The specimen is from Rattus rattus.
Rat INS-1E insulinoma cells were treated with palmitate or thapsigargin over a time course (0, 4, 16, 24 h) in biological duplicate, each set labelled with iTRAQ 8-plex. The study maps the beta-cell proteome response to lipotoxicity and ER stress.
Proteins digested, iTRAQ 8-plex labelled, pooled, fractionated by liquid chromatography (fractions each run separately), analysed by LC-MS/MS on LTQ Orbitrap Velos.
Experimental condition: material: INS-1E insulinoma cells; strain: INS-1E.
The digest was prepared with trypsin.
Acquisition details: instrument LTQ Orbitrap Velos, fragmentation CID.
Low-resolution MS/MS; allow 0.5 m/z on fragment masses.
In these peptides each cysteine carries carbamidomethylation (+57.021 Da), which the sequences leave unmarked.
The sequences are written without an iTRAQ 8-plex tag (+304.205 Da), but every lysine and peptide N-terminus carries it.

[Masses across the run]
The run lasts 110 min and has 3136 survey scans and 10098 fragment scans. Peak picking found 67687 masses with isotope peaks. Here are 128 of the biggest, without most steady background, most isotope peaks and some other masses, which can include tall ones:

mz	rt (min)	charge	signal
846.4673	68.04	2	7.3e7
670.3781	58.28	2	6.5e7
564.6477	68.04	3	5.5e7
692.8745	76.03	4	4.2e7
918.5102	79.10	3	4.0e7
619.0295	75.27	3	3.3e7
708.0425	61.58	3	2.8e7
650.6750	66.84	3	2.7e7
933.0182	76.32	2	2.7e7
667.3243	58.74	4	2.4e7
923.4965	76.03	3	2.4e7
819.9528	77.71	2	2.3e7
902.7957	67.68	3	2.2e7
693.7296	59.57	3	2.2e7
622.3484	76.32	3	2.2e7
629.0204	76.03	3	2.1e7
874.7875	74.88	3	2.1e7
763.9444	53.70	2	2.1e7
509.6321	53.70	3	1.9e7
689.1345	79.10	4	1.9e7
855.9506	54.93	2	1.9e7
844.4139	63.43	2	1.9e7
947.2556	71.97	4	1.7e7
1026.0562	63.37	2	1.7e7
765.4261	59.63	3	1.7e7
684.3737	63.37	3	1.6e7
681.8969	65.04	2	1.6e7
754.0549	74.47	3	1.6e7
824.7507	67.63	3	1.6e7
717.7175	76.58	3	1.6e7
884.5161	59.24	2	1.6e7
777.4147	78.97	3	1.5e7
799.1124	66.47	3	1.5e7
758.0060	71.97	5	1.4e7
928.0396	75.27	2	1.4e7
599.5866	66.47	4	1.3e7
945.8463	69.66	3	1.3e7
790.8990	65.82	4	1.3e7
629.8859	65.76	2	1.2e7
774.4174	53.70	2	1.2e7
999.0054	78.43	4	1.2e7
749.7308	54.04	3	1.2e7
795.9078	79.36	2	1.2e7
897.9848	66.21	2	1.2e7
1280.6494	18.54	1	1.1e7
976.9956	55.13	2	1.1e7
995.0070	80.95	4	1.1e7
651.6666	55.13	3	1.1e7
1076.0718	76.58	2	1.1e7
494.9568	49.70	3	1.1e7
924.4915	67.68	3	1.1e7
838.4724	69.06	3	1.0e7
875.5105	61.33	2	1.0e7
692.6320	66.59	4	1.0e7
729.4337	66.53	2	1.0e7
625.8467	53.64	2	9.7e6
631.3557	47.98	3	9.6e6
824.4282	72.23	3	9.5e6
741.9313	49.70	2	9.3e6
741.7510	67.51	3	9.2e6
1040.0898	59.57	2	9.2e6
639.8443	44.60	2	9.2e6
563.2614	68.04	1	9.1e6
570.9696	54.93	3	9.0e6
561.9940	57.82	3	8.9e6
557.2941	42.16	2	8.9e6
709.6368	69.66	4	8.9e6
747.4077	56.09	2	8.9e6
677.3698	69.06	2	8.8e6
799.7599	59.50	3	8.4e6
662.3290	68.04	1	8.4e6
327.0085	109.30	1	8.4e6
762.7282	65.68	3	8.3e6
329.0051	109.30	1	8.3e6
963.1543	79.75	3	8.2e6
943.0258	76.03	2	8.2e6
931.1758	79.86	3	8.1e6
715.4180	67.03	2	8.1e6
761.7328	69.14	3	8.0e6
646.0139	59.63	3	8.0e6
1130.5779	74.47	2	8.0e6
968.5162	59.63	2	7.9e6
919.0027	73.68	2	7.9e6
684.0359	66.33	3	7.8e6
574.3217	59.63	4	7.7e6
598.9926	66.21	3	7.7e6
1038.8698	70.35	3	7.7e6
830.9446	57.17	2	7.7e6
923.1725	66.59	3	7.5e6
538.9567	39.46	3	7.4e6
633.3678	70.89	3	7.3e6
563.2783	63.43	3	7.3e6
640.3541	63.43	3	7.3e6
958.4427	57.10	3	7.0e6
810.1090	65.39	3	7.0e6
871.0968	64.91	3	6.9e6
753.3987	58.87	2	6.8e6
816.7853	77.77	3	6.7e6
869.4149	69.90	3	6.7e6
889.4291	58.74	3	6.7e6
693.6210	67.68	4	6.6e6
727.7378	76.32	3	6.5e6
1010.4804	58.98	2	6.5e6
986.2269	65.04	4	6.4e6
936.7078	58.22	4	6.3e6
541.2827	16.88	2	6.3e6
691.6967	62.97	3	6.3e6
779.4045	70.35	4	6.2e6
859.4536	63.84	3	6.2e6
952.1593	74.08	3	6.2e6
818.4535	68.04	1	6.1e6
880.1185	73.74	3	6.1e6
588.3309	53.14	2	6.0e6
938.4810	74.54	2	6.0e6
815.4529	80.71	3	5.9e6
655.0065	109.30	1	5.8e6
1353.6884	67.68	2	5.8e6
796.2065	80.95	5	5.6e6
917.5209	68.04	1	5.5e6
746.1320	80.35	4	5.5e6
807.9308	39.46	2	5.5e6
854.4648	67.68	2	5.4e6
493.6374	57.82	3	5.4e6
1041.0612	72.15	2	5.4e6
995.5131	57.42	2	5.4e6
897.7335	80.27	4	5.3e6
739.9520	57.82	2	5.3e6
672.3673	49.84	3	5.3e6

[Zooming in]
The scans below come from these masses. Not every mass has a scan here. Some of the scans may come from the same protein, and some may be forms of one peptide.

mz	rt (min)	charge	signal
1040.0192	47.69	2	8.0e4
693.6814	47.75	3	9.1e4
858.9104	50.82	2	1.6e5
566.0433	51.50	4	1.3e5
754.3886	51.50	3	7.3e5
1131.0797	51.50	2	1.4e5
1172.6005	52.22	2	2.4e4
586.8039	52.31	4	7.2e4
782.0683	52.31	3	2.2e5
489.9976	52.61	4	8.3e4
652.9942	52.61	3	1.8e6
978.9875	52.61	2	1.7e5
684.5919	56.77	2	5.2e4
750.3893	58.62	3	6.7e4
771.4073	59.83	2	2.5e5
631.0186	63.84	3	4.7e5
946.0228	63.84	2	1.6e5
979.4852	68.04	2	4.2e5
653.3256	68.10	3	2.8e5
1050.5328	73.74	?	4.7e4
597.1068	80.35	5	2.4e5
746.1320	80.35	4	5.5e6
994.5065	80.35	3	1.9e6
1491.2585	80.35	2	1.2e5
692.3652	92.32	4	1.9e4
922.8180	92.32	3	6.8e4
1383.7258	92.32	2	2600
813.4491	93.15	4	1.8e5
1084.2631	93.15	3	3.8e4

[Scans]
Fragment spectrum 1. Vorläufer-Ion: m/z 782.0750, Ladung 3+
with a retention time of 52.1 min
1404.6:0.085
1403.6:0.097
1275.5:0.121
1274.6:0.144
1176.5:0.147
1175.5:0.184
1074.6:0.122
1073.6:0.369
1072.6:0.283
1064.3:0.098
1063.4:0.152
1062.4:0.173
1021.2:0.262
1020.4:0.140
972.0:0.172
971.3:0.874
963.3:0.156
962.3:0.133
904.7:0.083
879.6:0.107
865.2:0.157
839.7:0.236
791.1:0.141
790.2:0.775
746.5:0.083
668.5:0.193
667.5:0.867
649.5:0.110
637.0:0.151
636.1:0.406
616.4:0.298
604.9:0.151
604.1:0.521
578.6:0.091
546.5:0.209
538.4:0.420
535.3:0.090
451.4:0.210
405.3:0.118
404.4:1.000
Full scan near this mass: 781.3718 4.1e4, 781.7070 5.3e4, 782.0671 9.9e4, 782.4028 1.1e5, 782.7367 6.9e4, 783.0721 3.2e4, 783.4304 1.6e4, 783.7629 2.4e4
Matches:
* VPDPQM[Oxidation]SM[Oxidation]ENLVESK: 90%
Source protein: Phosphatidylinositol 3-kinase catalytic subunit type 3 (Pik3c3, O88763, Rattus norvegicus)
Peak labels: y_1 (451.4), y_2 (538.4), y_3 (667.5), y_5 (879.6), y_12(2+) (865.2), y_14(2+) (971.3), b_1 (404.4), b_3 (616.4), b_11(2+) (790.2), b_12(2+) (839.7), y_3-18 (649.5), b_1 iso1 (405.3), y_3 iso1 (668.5)

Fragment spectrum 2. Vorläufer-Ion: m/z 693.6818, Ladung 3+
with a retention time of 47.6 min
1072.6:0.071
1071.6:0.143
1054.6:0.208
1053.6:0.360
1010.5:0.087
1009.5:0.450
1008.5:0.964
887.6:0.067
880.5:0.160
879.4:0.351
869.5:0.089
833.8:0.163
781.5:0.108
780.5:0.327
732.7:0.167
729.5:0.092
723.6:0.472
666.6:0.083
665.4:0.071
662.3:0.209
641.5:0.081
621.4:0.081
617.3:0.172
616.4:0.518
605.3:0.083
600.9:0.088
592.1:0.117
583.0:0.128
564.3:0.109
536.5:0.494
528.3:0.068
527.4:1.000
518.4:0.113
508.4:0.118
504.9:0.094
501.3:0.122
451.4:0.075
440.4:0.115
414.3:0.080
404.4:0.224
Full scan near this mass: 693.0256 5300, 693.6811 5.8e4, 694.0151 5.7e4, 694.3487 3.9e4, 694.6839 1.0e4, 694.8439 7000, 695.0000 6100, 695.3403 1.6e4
Matches:
* VSCEVEPSGTIDSPAAR: 99%
Source protein: RAB2, member RAS oncogene family-like (Ralgdsl2, A0ABZ3NN63, Rattus norvegicus)
Peak labels: y_4 (414.3), y_5 (501.3), y_6 (616.4), y_7 (729.5), y_9 (887.6), y_11 (1071.6), y_11(2+) (536.5), y_12(2+) (600.9), b_1 (404.4), b_4 (780.5), b_5 (879.4), b_5(2+) (440.4), b_6 (1008.5), b_6(2+) (504.9), b_11(2+) (732.7), b_13(2+) (833.8), y_9-18 (869.5), y_12-18(2+) (592.1), y_13-18(2+) (641.5), b_11-18(2+) (723.6), y_6 iso1 (617.3), b_4 iso1 (781.5), b_5 iso1 (880.5), b_6 iso1 (1009.5), y_11 iso1 (1072.6)

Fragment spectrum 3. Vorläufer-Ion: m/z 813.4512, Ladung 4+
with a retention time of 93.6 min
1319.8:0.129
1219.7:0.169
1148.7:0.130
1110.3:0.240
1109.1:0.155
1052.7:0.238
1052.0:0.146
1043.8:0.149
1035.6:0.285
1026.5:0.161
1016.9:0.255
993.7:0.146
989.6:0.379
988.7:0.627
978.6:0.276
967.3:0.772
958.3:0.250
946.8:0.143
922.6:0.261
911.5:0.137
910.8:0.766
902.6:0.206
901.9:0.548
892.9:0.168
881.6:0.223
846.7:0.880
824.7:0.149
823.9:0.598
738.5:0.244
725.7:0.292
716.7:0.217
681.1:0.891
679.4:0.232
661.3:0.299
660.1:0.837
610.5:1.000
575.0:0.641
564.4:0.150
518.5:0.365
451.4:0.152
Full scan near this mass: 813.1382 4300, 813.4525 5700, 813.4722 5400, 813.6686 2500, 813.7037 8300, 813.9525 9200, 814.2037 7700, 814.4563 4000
Matches:
* ANAVFDILAVLQSEDPEEIKEGVR: 90%
Source protein: Nucleolar complex protein 4 homolog (Noc4l, Q5I0I8, Rattus norvegicus)
Peak labels: y_9(2+) (681.1), y_10(2+) (738.5), y_12(2+) (846.7), y_13(2+) (910.8), y_14(2+) (967.3), y_15(2+) (1016.9), y_16(2+) (1052.0), b_6 (922.6), b_7 (1035.6), b_7(2+) (518.5), b_8 (1148.7), b_8(2+) (575.0), b_9 (1219.7), b_9(2+) (610.5), b_13(2+) (823.9), y_6-17 (988.7), b_10(2+) or b_4 (660.1), y_6-17 iso1 (989.6)

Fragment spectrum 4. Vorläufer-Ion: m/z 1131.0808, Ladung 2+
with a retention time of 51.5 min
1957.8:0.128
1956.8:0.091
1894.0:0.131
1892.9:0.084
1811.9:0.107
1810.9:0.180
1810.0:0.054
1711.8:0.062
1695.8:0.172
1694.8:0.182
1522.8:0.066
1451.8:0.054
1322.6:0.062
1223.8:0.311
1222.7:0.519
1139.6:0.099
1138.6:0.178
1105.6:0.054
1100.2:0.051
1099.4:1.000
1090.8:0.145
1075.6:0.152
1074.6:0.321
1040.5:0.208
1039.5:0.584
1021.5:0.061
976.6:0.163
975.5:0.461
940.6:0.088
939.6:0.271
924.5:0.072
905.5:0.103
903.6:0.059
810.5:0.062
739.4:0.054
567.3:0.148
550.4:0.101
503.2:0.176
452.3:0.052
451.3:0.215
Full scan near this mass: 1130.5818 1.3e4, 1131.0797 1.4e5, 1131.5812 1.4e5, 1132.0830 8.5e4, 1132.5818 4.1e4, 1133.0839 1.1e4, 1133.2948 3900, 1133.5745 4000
Matches:
* M[Oxidation]DATANDVPSPYEVK: 99%
Source protein: Protein disulfide-isomerase A3 (Pdia3, P11598, Rattus norvegicus)
Peak labels: y_1 (451.3), y_2 (550.4), y_5 (939.6), y_8 (1222.7), y_10 (1451.8), y_11 (1522.8), y_13 (1694.8), y_14 (1810.0), y_14(2+) (905.5), b_1 (452.3), b_2 (567.3), b_4 (739.4), b_5 (810.5), b_6 (924.5), b_7 (1039.5), b_8 (1138.6), b_10 (1322.6), b_13 (1711.8), b_14 (1810.9), y_7-18 (1105.6), b_7-18 (1021.5), y_5 iso1 (940.6), b_7 iso1 (1040.5), b_8 iso1 (1139.6), y_8 iso1 (1223.8), y_13 iso1 (1695.8), b_14 iso1 (1811.9)

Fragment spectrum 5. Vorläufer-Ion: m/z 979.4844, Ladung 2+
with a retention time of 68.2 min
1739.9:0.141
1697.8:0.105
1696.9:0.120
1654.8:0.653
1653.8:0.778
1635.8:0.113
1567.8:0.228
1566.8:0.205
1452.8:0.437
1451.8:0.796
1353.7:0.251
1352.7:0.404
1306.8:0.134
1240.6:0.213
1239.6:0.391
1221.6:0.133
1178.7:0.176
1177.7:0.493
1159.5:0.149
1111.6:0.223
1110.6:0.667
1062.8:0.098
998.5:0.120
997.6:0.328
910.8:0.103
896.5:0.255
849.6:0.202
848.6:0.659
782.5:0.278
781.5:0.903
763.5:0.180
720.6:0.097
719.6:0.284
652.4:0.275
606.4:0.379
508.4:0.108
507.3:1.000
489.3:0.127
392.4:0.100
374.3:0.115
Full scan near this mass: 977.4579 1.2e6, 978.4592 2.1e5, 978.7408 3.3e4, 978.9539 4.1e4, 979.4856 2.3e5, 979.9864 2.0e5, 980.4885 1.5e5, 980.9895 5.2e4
Matches:
* SDVLELTDENFESR: 99%
Source protein: Protein disulfide-isomerase A3 (Pdia3, P11598, Rattus norvegicus)
Peak labels: y_5 (652.4), y_6 (781.5), y_7 (896.5), y_8 (997.6), y_9 (1110.6), y_10 (1239.6), y_11 (1352.7), y_12 (1451.8), y_13 (1566.8), b_1 (392.4), b_2 (507.3), b_3 (606.4), b_4 (719.6), b_5 (848.6), b_7 (1062.8), b_8 (1177.7), b_9 (1306.8), b_11 (1567.8), b_12 (1696.9), y_3-17 (374.3), y_10-18 (1221.6), b_2-18 (489.3), b_2 iso1 (508.4), b_4 iso1 (720.6), y_6 iso1 (782.5), b_5 iso1 (849.6), y_8 iso1 (998.5), y_9 iso1 (1111.6), b_8 iso1 (1178.7), y_10 iso1 (1240.6), y_11 iso1 (1353.7), y_12 iso1 (1452.8), b_12 iso1 (1697.8)

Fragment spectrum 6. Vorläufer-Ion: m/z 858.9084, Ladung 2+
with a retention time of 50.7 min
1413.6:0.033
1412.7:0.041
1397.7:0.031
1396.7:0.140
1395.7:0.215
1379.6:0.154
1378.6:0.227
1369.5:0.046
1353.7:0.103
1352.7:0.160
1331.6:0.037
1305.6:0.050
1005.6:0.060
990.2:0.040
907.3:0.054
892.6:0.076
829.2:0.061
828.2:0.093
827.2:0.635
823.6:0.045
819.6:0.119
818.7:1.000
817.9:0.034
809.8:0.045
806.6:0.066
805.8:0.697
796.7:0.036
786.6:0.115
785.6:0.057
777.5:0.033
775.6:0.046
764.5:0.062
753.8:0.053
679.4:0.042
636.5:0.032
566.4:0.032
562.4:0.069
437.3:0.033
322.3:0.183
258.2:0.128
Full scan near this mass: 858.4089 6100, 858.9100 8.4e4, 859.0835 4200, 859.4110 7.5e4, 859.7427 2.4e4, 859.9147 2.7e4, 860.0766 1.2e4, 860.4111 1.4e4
Matches: no peptide assigned

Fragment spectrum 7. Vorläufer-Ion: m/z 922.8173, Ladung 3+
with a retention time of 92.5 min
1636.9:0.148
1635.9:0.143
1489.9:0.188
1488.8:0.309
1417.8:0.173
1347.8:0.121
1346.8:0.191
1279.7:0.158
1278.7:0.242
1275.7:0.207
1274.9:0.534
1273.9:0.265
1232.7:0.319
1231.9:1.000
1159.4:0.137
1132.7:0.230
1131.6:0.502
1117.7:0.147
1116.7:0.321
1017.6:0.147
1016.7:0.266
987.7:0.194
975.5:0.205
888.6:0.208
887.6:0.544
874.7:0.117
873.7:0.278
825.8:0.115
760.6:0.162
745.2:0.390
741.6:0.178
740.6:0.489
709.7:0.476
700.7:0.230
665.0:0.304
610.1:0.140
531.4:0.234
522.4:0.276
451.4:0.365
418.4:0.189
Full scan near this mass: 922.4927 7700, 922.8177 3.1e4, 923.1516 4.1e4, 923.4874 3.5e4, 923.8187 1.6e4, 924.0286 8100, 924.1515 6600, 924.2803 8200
Matches:
* LLTQLNETEAAFDEFW[Dioxidation]AK: 90%
Source protein: Guanine nucleotide exchange factor DBS (Mcf2l, Q63406, Rattus norvegicus)
Peak labels: y_1 (451.4), y_2 (522.4), y_3 (740.6), y_4 (887.6), y_5 (1016.7), y_6 (1131.6), y_7 (1278.7), y_11(2+) (825.8), b_1 (418.4), b_2 (531.4), b_4 (760.6), b_5 (873.7), b_6 (987.7), b_7 (1116.7), b_9 (1346.8), b_10 (1417.8), b_10(2+) (709.7), b_11 (1488.8), b_11(2+) (745.2), b_12 (1635.9), b_9-18(2+) (665.0), b_10-18(2+) (700.7), y_3 iso1 (741.6), b_5 iso1 (874.7), y_4 iso1 (888.6), y_5 iso1 (1017.6), b_7 iso1 (1117.7), y_6 iso1 (1132.7), y_7 iso1 (1279.7), b_9 iso1 (1347.8), b_11 iso1 (1489.9), b_12 iso1 (1636.9)

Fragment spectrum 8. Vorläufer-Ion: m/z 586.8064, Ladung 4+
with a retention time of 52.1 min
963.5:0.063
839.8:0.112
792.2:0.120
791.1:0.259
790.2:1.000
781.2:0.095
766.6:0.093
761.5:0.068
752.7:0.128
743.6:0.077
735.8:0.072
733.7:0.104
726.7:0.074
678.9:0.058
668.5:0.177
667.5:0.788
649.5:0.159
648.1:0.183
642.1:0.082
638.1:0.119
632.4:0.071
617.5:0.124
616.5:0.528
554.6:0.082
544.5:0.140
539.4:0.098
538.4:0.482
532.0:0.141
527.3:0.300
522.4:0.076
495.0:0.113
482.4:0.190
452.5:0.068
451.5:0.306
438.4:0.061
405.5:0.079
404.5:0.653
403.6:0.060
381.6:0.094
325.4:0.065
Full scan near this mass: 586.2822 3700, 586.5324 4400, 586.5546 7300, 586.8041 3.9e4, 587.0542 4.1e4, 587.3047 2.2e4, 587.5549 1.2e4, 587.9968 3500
Same neutral mass as scan 1, at another charge and at about the same time. Recurring here: scan 1's b_1, b_3, b_11(2+), b_12(2+), y_1, y_2 and y_3.
Matches:
* VPDPQM[Oxidation]SM[Oxidation]ENLVESK: 99%
Source protein: Phosphatidylinositol 3-kinase catalytic subunit type 3 (Pik3c3, O88763, Rattus norvegicus)
Peak labels: y_1 (451.5), y_2 (538.4), y_3 (667.5), y_4 (766.6), y_9(2+) (678.9), y_10(2+) (752.7), b_1 (404.5), b_3 (616.5), b_6(2+) (495.0), b_10(2+) (733.7), b_11(2+) (790.2), b_12(2+) (839.8), y_3-18 (649.5), y_10-18(2+) (743.6), b_11-18(2+) (781.2), b_1 iso1 (405.5), y_1 iso1 (452.5), y_2 iso1 (539.4), b_3 iso1 (617.5), y_3 iso1 (668.5)

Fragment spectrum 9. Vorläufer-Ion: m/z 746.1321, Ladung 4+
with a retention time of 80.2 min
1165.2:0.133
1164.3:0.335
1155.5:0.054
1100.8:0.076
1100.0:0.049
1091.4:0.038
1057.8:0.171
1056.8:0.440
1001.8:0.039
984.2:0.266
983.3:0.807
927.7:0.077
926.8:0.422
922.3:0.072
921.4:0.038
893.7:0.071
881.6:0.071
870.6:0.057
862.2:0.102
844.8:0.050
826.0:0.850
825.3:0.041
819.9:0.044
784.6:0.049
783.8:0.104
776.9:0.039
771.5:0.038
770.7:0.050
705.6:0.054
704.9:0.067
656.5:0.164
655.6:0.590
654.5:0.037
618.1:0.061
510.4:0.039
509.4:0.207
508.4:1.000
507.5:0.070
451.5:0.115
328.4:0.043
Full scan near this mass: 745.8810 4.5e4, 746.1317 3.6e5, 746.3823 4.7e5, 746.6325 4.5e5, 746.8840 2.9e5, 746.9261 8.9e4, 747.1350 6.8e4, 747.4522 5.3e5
Matches:
* NFGEEVDDENLRELFSQFGK: 99%
Source protein: a variant or close relative of Polyadenylate-binding protein 1 (Pabpc1, Q9EPH8, Rattus norvegicus)
Peak labels: y_1 (451.5), y_2 (508.4), y_3 (655.6), y_3(2+) (328.4), y_5 (870.6), y_14(2+) (1001.8), b_5 (881.6), b_12(2+) (862.2), b_13(2+) (926.8), b_14(2+) (983.3), b_15(2+) (1056.8), b_17(2+) (1164.3), y_4 or b_11(2+) (783.8), y_2 iso1 (509.4), y_3 iso1 (656.5)

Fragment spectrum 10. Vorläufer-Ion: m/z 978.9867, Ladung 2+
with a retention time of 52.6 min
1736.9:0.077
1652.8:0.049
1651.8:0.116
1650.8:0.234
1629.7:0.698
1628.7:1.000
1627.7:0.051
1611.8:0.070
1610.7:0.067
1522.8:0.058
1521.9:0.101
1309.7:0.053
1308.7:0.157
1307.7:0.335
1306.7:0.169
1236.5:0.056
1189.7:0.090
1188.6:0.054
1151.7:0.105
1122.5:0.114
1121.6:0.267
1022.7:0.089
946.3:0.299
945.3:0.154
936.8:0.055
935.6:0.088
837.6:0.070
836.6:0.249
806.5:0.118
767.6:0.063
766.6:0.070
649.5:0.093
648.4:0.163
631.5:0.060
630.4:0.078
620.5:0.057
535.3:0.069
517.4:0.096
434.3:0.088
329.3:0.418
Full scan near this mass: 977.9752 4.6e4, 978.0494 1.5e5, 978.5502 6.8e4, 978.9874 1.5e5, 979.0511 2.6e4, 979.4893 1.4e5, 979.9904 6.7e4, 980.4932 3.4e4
Matches:
* IFRDGEEAGAYDGPR: 90%
Source protein: Protein disulfide-isomerase A3 (Pdia3, P11598, Rattus norvegicus)
Peak labels: y_3 (329.3), y_8 (806.5), y_9 (935.6), y_11 (1121.6), y_12 (1236.5), b_4 (836.6), b_6 (1022.7), b_7 (1151.7), b_12 (1628.7), b_12-18 (1610.7), b_4 iso1 (837.6), y_9 iso1 (936.8), y_11 iso1 (1122.5), b_12 iso1 (1629.7)

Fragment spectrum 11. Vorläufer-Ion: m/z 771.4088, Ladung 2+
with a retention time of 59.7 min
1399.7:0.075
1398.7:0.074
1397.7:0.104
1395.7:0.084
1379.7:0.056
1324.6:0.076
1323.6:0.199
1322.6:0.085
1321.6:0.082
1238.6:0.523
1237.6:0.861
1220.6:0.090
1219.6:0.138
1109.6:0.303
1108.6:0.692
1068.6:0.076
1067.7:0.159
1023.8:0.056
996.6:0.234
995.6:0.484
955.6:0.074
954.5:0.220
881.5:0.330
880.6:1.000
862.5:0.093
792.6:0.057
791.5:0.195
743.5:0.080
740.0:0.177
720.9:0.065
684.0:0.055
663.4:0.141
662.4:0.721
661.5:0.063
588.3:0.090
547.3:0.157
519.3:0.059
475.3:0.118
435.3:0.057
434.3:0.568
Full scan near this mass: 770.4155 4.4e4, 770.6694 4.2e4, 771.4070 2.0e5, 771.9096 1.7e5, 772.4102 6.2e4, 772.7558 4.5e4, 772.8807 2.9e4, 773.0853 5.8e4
Matches:
* EIDEYITQAR: 99%
Source protein: Receptor expression-enhancing protein (Reep2, A0A0G2K1L5, Rattus norvegicus)
Peak labels: y_4 (475.3), y_5 (588.3), y_7 (880.6), y_8 (995.6), y_9 (1108.6), b_1 (434.3), b_2 (547.3), b_3 (662.4), b_4 (791.5), b_5 (954.5), b_6 (1067.7), y_7-18 (862.5), a_2 (519.3), b_1 iso1 (435.3), b_3 iso1 (663.4), b_4 iso1 (792.6), y_7 iso1 (881.5), b_5 iso1 (955.6), y_8 iso1 (996.6), b_6 iso1 (1068.6), y_9 iso1 (1109.6)

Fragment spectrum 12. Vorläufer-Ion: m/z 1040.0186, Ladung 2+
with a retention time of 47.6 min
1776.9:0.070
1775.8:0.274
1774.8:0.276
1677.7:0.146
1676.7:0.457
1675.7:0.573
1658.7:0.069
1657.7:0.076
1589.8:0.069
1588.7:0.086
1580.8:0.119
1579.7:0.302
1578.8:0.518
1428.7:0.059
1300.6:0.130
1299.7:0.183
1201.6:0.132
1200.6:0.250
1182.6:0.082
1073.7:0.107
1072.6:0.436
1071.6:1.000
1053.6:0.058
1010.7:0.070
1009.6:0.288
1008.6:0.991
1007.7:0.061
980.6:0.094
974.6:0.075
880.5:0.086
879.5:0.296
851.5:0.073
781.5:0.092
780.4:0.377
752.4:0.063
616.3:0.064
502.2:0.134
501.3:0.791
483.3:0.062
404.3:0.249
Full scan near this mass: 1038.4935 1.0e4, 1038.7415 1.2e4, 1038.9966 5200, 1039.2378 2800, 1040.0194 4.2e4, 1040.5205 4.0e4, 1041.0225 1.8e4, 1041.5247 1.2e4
Same neutral mass as scan 2, at another charge and at about the same time. The peaks in common include scan 2's b_1, b_4, b_5, b_6, y_5, y_6 and y_11.
Matches:
* VSCEVEPSGTIDSPAAR: 99%
Source protein: RAB2, member RAS oncogene family-like (Ralgdsl2, A0ABZ3NN63, Rattus norvegicus)
Peak labels: y_5 (501.3), y_6 (616.3), y_10 (974.6), y_11 (1071.6), y_12 (1200.6), y_13 (1299.7), y_14 (1428.7), y_15 (1588.7), y_16 (1675.7), b_1 (404.3), b_4 (780.4), b_5 (879.5), b_6 (1008.6), b_12 (1578.8), y_5-18 (483.3), y_11-18 (1053.6), y_12-18 (1182.6), y_16-18 (1657.7), a_4 (752.4), a_5 (851.5), a_6 (980.6), y_5 iso1 (502.2), b_4 iso1 (781.5), b_5 iso1 (880.5), b_6 iso1 (1009.6), y_11 iso1 (1072.6), y_12 iso1 (1201.6), y_13 iso1 (1300.6), b_12 iso1 (1579.7), y_15 iso1 (1589.8), y_16 iso1 (1676.7)

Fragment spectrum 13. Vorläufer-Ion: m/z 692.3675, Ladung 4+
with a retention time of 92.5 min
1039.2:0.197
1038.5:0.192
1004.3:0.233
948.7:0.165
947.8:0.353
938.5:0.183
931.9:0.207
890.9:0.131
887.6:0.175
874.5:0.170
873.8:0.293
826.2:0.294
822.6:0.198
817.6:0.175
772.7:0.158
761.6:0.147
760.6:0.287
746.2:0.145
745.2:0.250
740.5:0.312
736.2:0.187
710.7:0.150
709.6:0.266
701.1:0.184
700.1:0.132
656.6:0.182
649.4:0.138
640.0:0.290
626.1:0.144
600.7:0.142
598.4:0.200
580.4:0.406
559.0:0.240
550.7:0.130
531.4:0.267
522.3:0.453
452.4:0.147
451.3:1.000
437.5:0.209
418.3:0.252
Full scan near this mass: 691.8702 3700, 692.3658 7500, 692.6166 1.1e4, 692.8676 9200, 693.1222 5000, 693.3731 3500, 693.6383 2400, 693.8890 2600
Same neutral mass as scan 7, in a different charge state and at about the same time. Recurring here: scan 7's b_4, b_10(2+), b_11(2+), y_1, y_2, y_3, y_4 and y_11(2+).
Matches:
* LLTQLNETEAAFDEFW[Dioxidation]AK: 90%
Source protein: Guanine nucleotide exchange factor DBS (Mcf2l, Q63406, Rattus norvegicus)
Peak labels: y_1 (451.3), y_2 (522.3), y_3 (740.5), y_4 (887.6), y_7(2+) (640.0), y_11(2+) (826.2), y_13(2+) (947.8), y_14(2+) (1004.3), b_1 (418.3), b_2 (531.4), b_4 (760.6), b_10(2+) (709.6), b_11(2+) (745.2), y_1 iso1 (452.4), b_4 iso1 (761.6)

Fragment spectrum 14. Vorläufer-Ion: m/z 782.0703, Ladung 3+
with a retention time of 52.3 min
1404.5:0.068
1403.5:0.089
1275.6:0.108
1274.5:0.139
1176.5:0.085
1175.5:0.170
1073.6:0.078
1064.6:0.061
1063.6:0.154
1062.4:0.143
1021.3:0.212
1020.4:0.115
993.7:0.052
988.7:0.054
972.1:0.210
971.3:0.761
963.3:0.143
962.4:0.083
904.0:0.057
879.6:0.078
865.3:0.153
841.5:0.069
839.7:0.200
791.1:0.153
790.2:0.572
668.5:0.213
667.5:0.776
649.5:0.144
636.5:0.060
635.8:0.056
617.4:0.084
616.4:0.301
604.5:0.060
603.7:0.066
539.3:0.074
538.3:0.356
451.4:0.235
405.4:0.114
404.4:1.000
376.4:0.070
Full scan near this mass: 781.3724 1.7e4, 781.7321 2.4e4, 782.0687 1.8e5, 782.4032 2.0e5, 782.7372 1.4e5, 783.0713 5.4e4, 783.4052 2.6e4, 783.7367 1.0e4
The same neutral mass as scan 8, at another charge and at about the same time. The peaks in common include scan 8's b_1, b_3, b_11(2+), b_12(2+), y_1, y_2 and y_3.
Matches:
* VPDPQM[Oxidation]SM[Oxidation]ENLVESK: 99%
Source protein: Phosphatidylinositol 3-kinase catalytic subunit type 3 (Pik3c3, O88763, Rattus norvegicus)
Peak labels: y_1 (451.4), y_2 (538.3), y_3 (667.5), y_5 (879.6), y_6 (993.7), y_8(2+) (635.8), y_12(2+) (865.3), y_14(2+) (971.3), b_1 (404.4), b_3 (616.4), b_5 (841.5), b_6 (988.7), b_11(2+) (790.2), b_12(2+) (839.7), b_13(2+) (904.0), y_3-18 (649.5), a_1 (376.4), b_1 iso1 (405.4), y_2 iso1 (539.3), b_3 iso1 (617.4), y_3 iso1 (668.5)

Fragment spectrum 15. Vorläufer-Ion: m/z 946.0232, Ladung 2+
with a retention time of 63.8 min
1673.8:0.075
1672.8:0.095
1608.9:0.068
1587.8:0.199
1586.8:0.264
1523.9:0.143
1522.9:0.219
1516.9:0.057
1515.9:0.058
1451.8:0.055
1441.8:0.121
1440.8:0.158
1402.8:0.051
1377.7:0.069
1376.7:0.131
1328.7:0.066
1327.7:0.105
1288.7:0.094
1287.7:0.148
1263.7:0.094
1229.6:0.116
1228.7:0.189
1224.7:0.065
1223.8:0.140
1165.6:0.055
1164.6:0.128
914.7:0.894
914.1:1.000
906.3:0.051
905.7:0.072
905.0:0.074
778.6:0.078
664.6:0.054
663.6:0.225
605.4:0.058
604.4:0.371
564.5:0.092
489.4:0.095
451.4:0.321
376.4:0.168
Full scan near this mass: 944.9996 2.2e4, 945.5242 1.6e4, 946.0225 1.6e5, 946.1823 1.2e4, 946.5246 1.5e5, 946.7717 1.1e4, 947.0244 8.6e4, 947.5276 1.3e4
Matches:
* ALDTM[Oxidation]NFDVIK: 99%
Source protein: Polyadenylate-binding protein 1 (Pabpc1, Q9EPH8, Rattus norvegicus)
Peak labels: y_1 (451.4), y_2 (564.5), y_3 (663.6), y_4 (778.6), y_8 (1287.7), y_9 (1402.8), y_10 (1515.9), b_1 (376.4), b_2 (489.4), b_3 (604.4), b_8 (1228.7), b_9 (1327.7), b_10 (1440.8), b_3 iso1 (605.4), y_3 iso1 (664.6), b_8 iso1 (1229.6), y_8 iso1 (1288.7), b_9 iso1 (1328.7), b_10 iso1 (1441.8), y_10 iso1 (1516.9)

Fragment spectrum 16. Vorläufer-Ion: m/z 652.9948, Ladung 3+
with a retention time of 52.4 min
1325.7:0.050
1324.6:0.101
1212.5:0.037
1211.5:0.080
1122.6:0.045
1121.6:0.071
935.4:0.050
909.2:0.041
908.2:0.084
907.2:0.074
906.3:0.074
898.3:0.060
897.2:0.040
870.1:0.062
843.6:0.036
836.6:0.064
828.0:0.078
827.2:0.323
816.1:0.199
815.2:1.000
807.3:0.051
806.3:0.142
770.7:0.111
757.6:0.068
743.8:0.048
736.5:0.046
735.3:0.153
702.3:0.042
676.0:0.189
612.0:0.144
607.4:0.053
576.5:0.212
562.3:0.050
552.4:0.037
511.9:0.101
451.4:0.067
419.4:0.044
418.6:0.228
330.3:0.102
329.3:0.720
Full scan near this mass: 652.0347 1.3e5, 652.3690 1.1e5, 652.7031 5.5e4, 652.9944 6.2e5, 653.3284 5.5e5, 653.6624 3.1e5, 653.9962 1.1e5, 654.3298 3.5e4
The same neutral mass as scan 10, at another charge and at about the same time. Shared peaks include scan 10's b_4, y_3, y_8, y_9 and y_11.
Matches:
* IFRDGEEAGAYDGPR: 99%
Source protein: Protein disulfide-isomerase A3 (Pdia3, P11598, Rattus norvegicus)
Peak labels: y_3 (329.3), y_5 (607.4), y_7 (735.3), y_8 (806.3), y_9 (935.4), y_11 (1121.6), y_14(2+) (770.7), b_4 (836.6), b_6(2+) (511.9), b_7(2+) (576.5), b_8(2+) (612.0), b_10(2+) (676.0), b_11(2+) (757.6), b_12(2+) (815.2), b_13(2+) (843.6), y_11-18(2+) (552.4), b_1 or b_4(2+) (418.6), y_7 iso1 (736.5), y_8 iso1 (807.3), y_11 iso1 (1122.6)

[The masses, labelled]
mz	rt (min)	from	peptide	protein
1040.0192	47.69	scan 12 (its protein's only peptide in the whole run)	VSCEVEPSGTIDSPAAR	Ralgdsl2 (rests on one peptide)
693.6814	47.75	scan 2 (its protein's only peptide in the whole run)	VSCEVEPSGTIDSPAAR	Ralgdsl2 (rests on one peptide)
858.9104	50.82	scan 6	not assigned	-
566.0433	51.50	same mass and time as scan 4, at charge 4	M[Oxidation]DATANDVPSPYEVK	Pdia3
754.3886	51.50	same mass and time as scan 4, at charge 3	M[Oxidation]DATANDVPSPYEVK	Pdia3
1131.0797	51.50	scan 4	M[Oxidation]DATANDVPSPYEVK	Pdia3
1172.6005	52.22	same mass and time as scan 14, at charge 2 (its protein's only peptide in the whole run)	VPDPQM[Oxidation]SM[Oxidation]ENLVESK	Pik3c3 (rests on one peptide)
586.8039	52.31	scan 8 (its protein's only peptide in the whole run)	VPDPQM[Oxidation]SM[Oxidation]ENLVESK	Pik3c3 (rests on one peptide)
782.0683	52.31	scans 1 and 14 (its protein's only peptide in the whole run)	VPDPQM[Oxidation]SM[Oxidation]ENLVESK	Pik3c3 (rests on one peptide)
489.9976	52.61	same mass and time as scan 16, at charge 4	IFRDGEEAGAYDGPR	Pdia3
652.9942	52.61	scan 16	IFRDGEEAGAYDGPR	Pdia3
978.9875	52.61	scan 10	IFRDGEEAGAYDGPR	Pdia3
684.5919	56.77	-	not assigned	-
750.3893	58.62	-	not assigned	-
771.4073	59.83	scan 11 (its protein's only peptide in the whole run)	EIDEYITQAR	Reep2 (rests on one peptide)
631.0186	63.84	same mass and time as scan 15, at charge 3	ALDTM[Oxidation]NFDVIK	Pabpc1
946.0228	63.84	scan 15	ALDTM[Oxidation]NFDVIK	Pabpc1
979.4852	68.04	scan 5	SDVLELTDENFESR	Pdia3
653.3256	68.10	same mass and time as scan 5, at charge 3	SDVLELTDENFESR	Pdia3
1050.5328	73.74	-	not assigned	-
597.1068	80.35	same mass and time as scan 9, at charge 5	NFGEEVDDENLRELFSQFGK	a variant or close relative of Pabpc1
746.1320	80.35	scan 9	NFGEEVDDENLRELFSQFGK	a variant or close relative of Pabpc1
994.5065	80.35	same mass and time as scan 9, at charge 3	NFGEEVDDENLRELFSQFGK	a variant or close relative of Pabpc1
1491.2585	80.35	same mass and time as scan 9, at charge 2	NFGEEVDDENLRELFSQFGK	a variant or close relative of Pabpc1
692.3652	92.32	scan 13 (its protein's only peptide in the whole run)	LLTQLNETEAAFDEFW[Dioxidation]AK	Mcf2l (rests on one peptide)
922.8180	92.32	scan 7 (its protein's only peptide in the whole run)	LLTQLNETEAAFDEFW[Dioxidation]AK	Mcf2l (rests on one peptide)
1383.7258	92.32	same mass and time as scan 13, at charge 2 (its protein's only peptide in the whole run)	LLTQLNETEAAFDEFW[Dioxidation]AK	Mcf2l (rests on one peptide)
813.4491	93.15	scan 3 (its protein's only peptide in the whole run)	ANAVFDILAVLQSEDPEEIKEGVR	Noc4l (rests on one peptide)
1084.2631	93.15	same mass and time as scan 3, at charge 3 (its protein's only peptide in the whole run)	ANAVFDILAVLQSEDPEEIKEGVR	Noc4l (rests on one peptide)

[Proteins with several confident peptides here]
- Scans 4, 5, 10 and 16: 3 peptides of Protein disulfide-isomerase A3 (Pdia3, P11598, Rattus norvegicus). These scans cover residues 25-38, 105-119 and 434-448 of its 505 residues.
- Scans 9 and 15: 2 peptides of Polyadenylate-binding protein 1 (Pabpc1, Q9EPH8, Rattus norvegicus) or of its close relatives.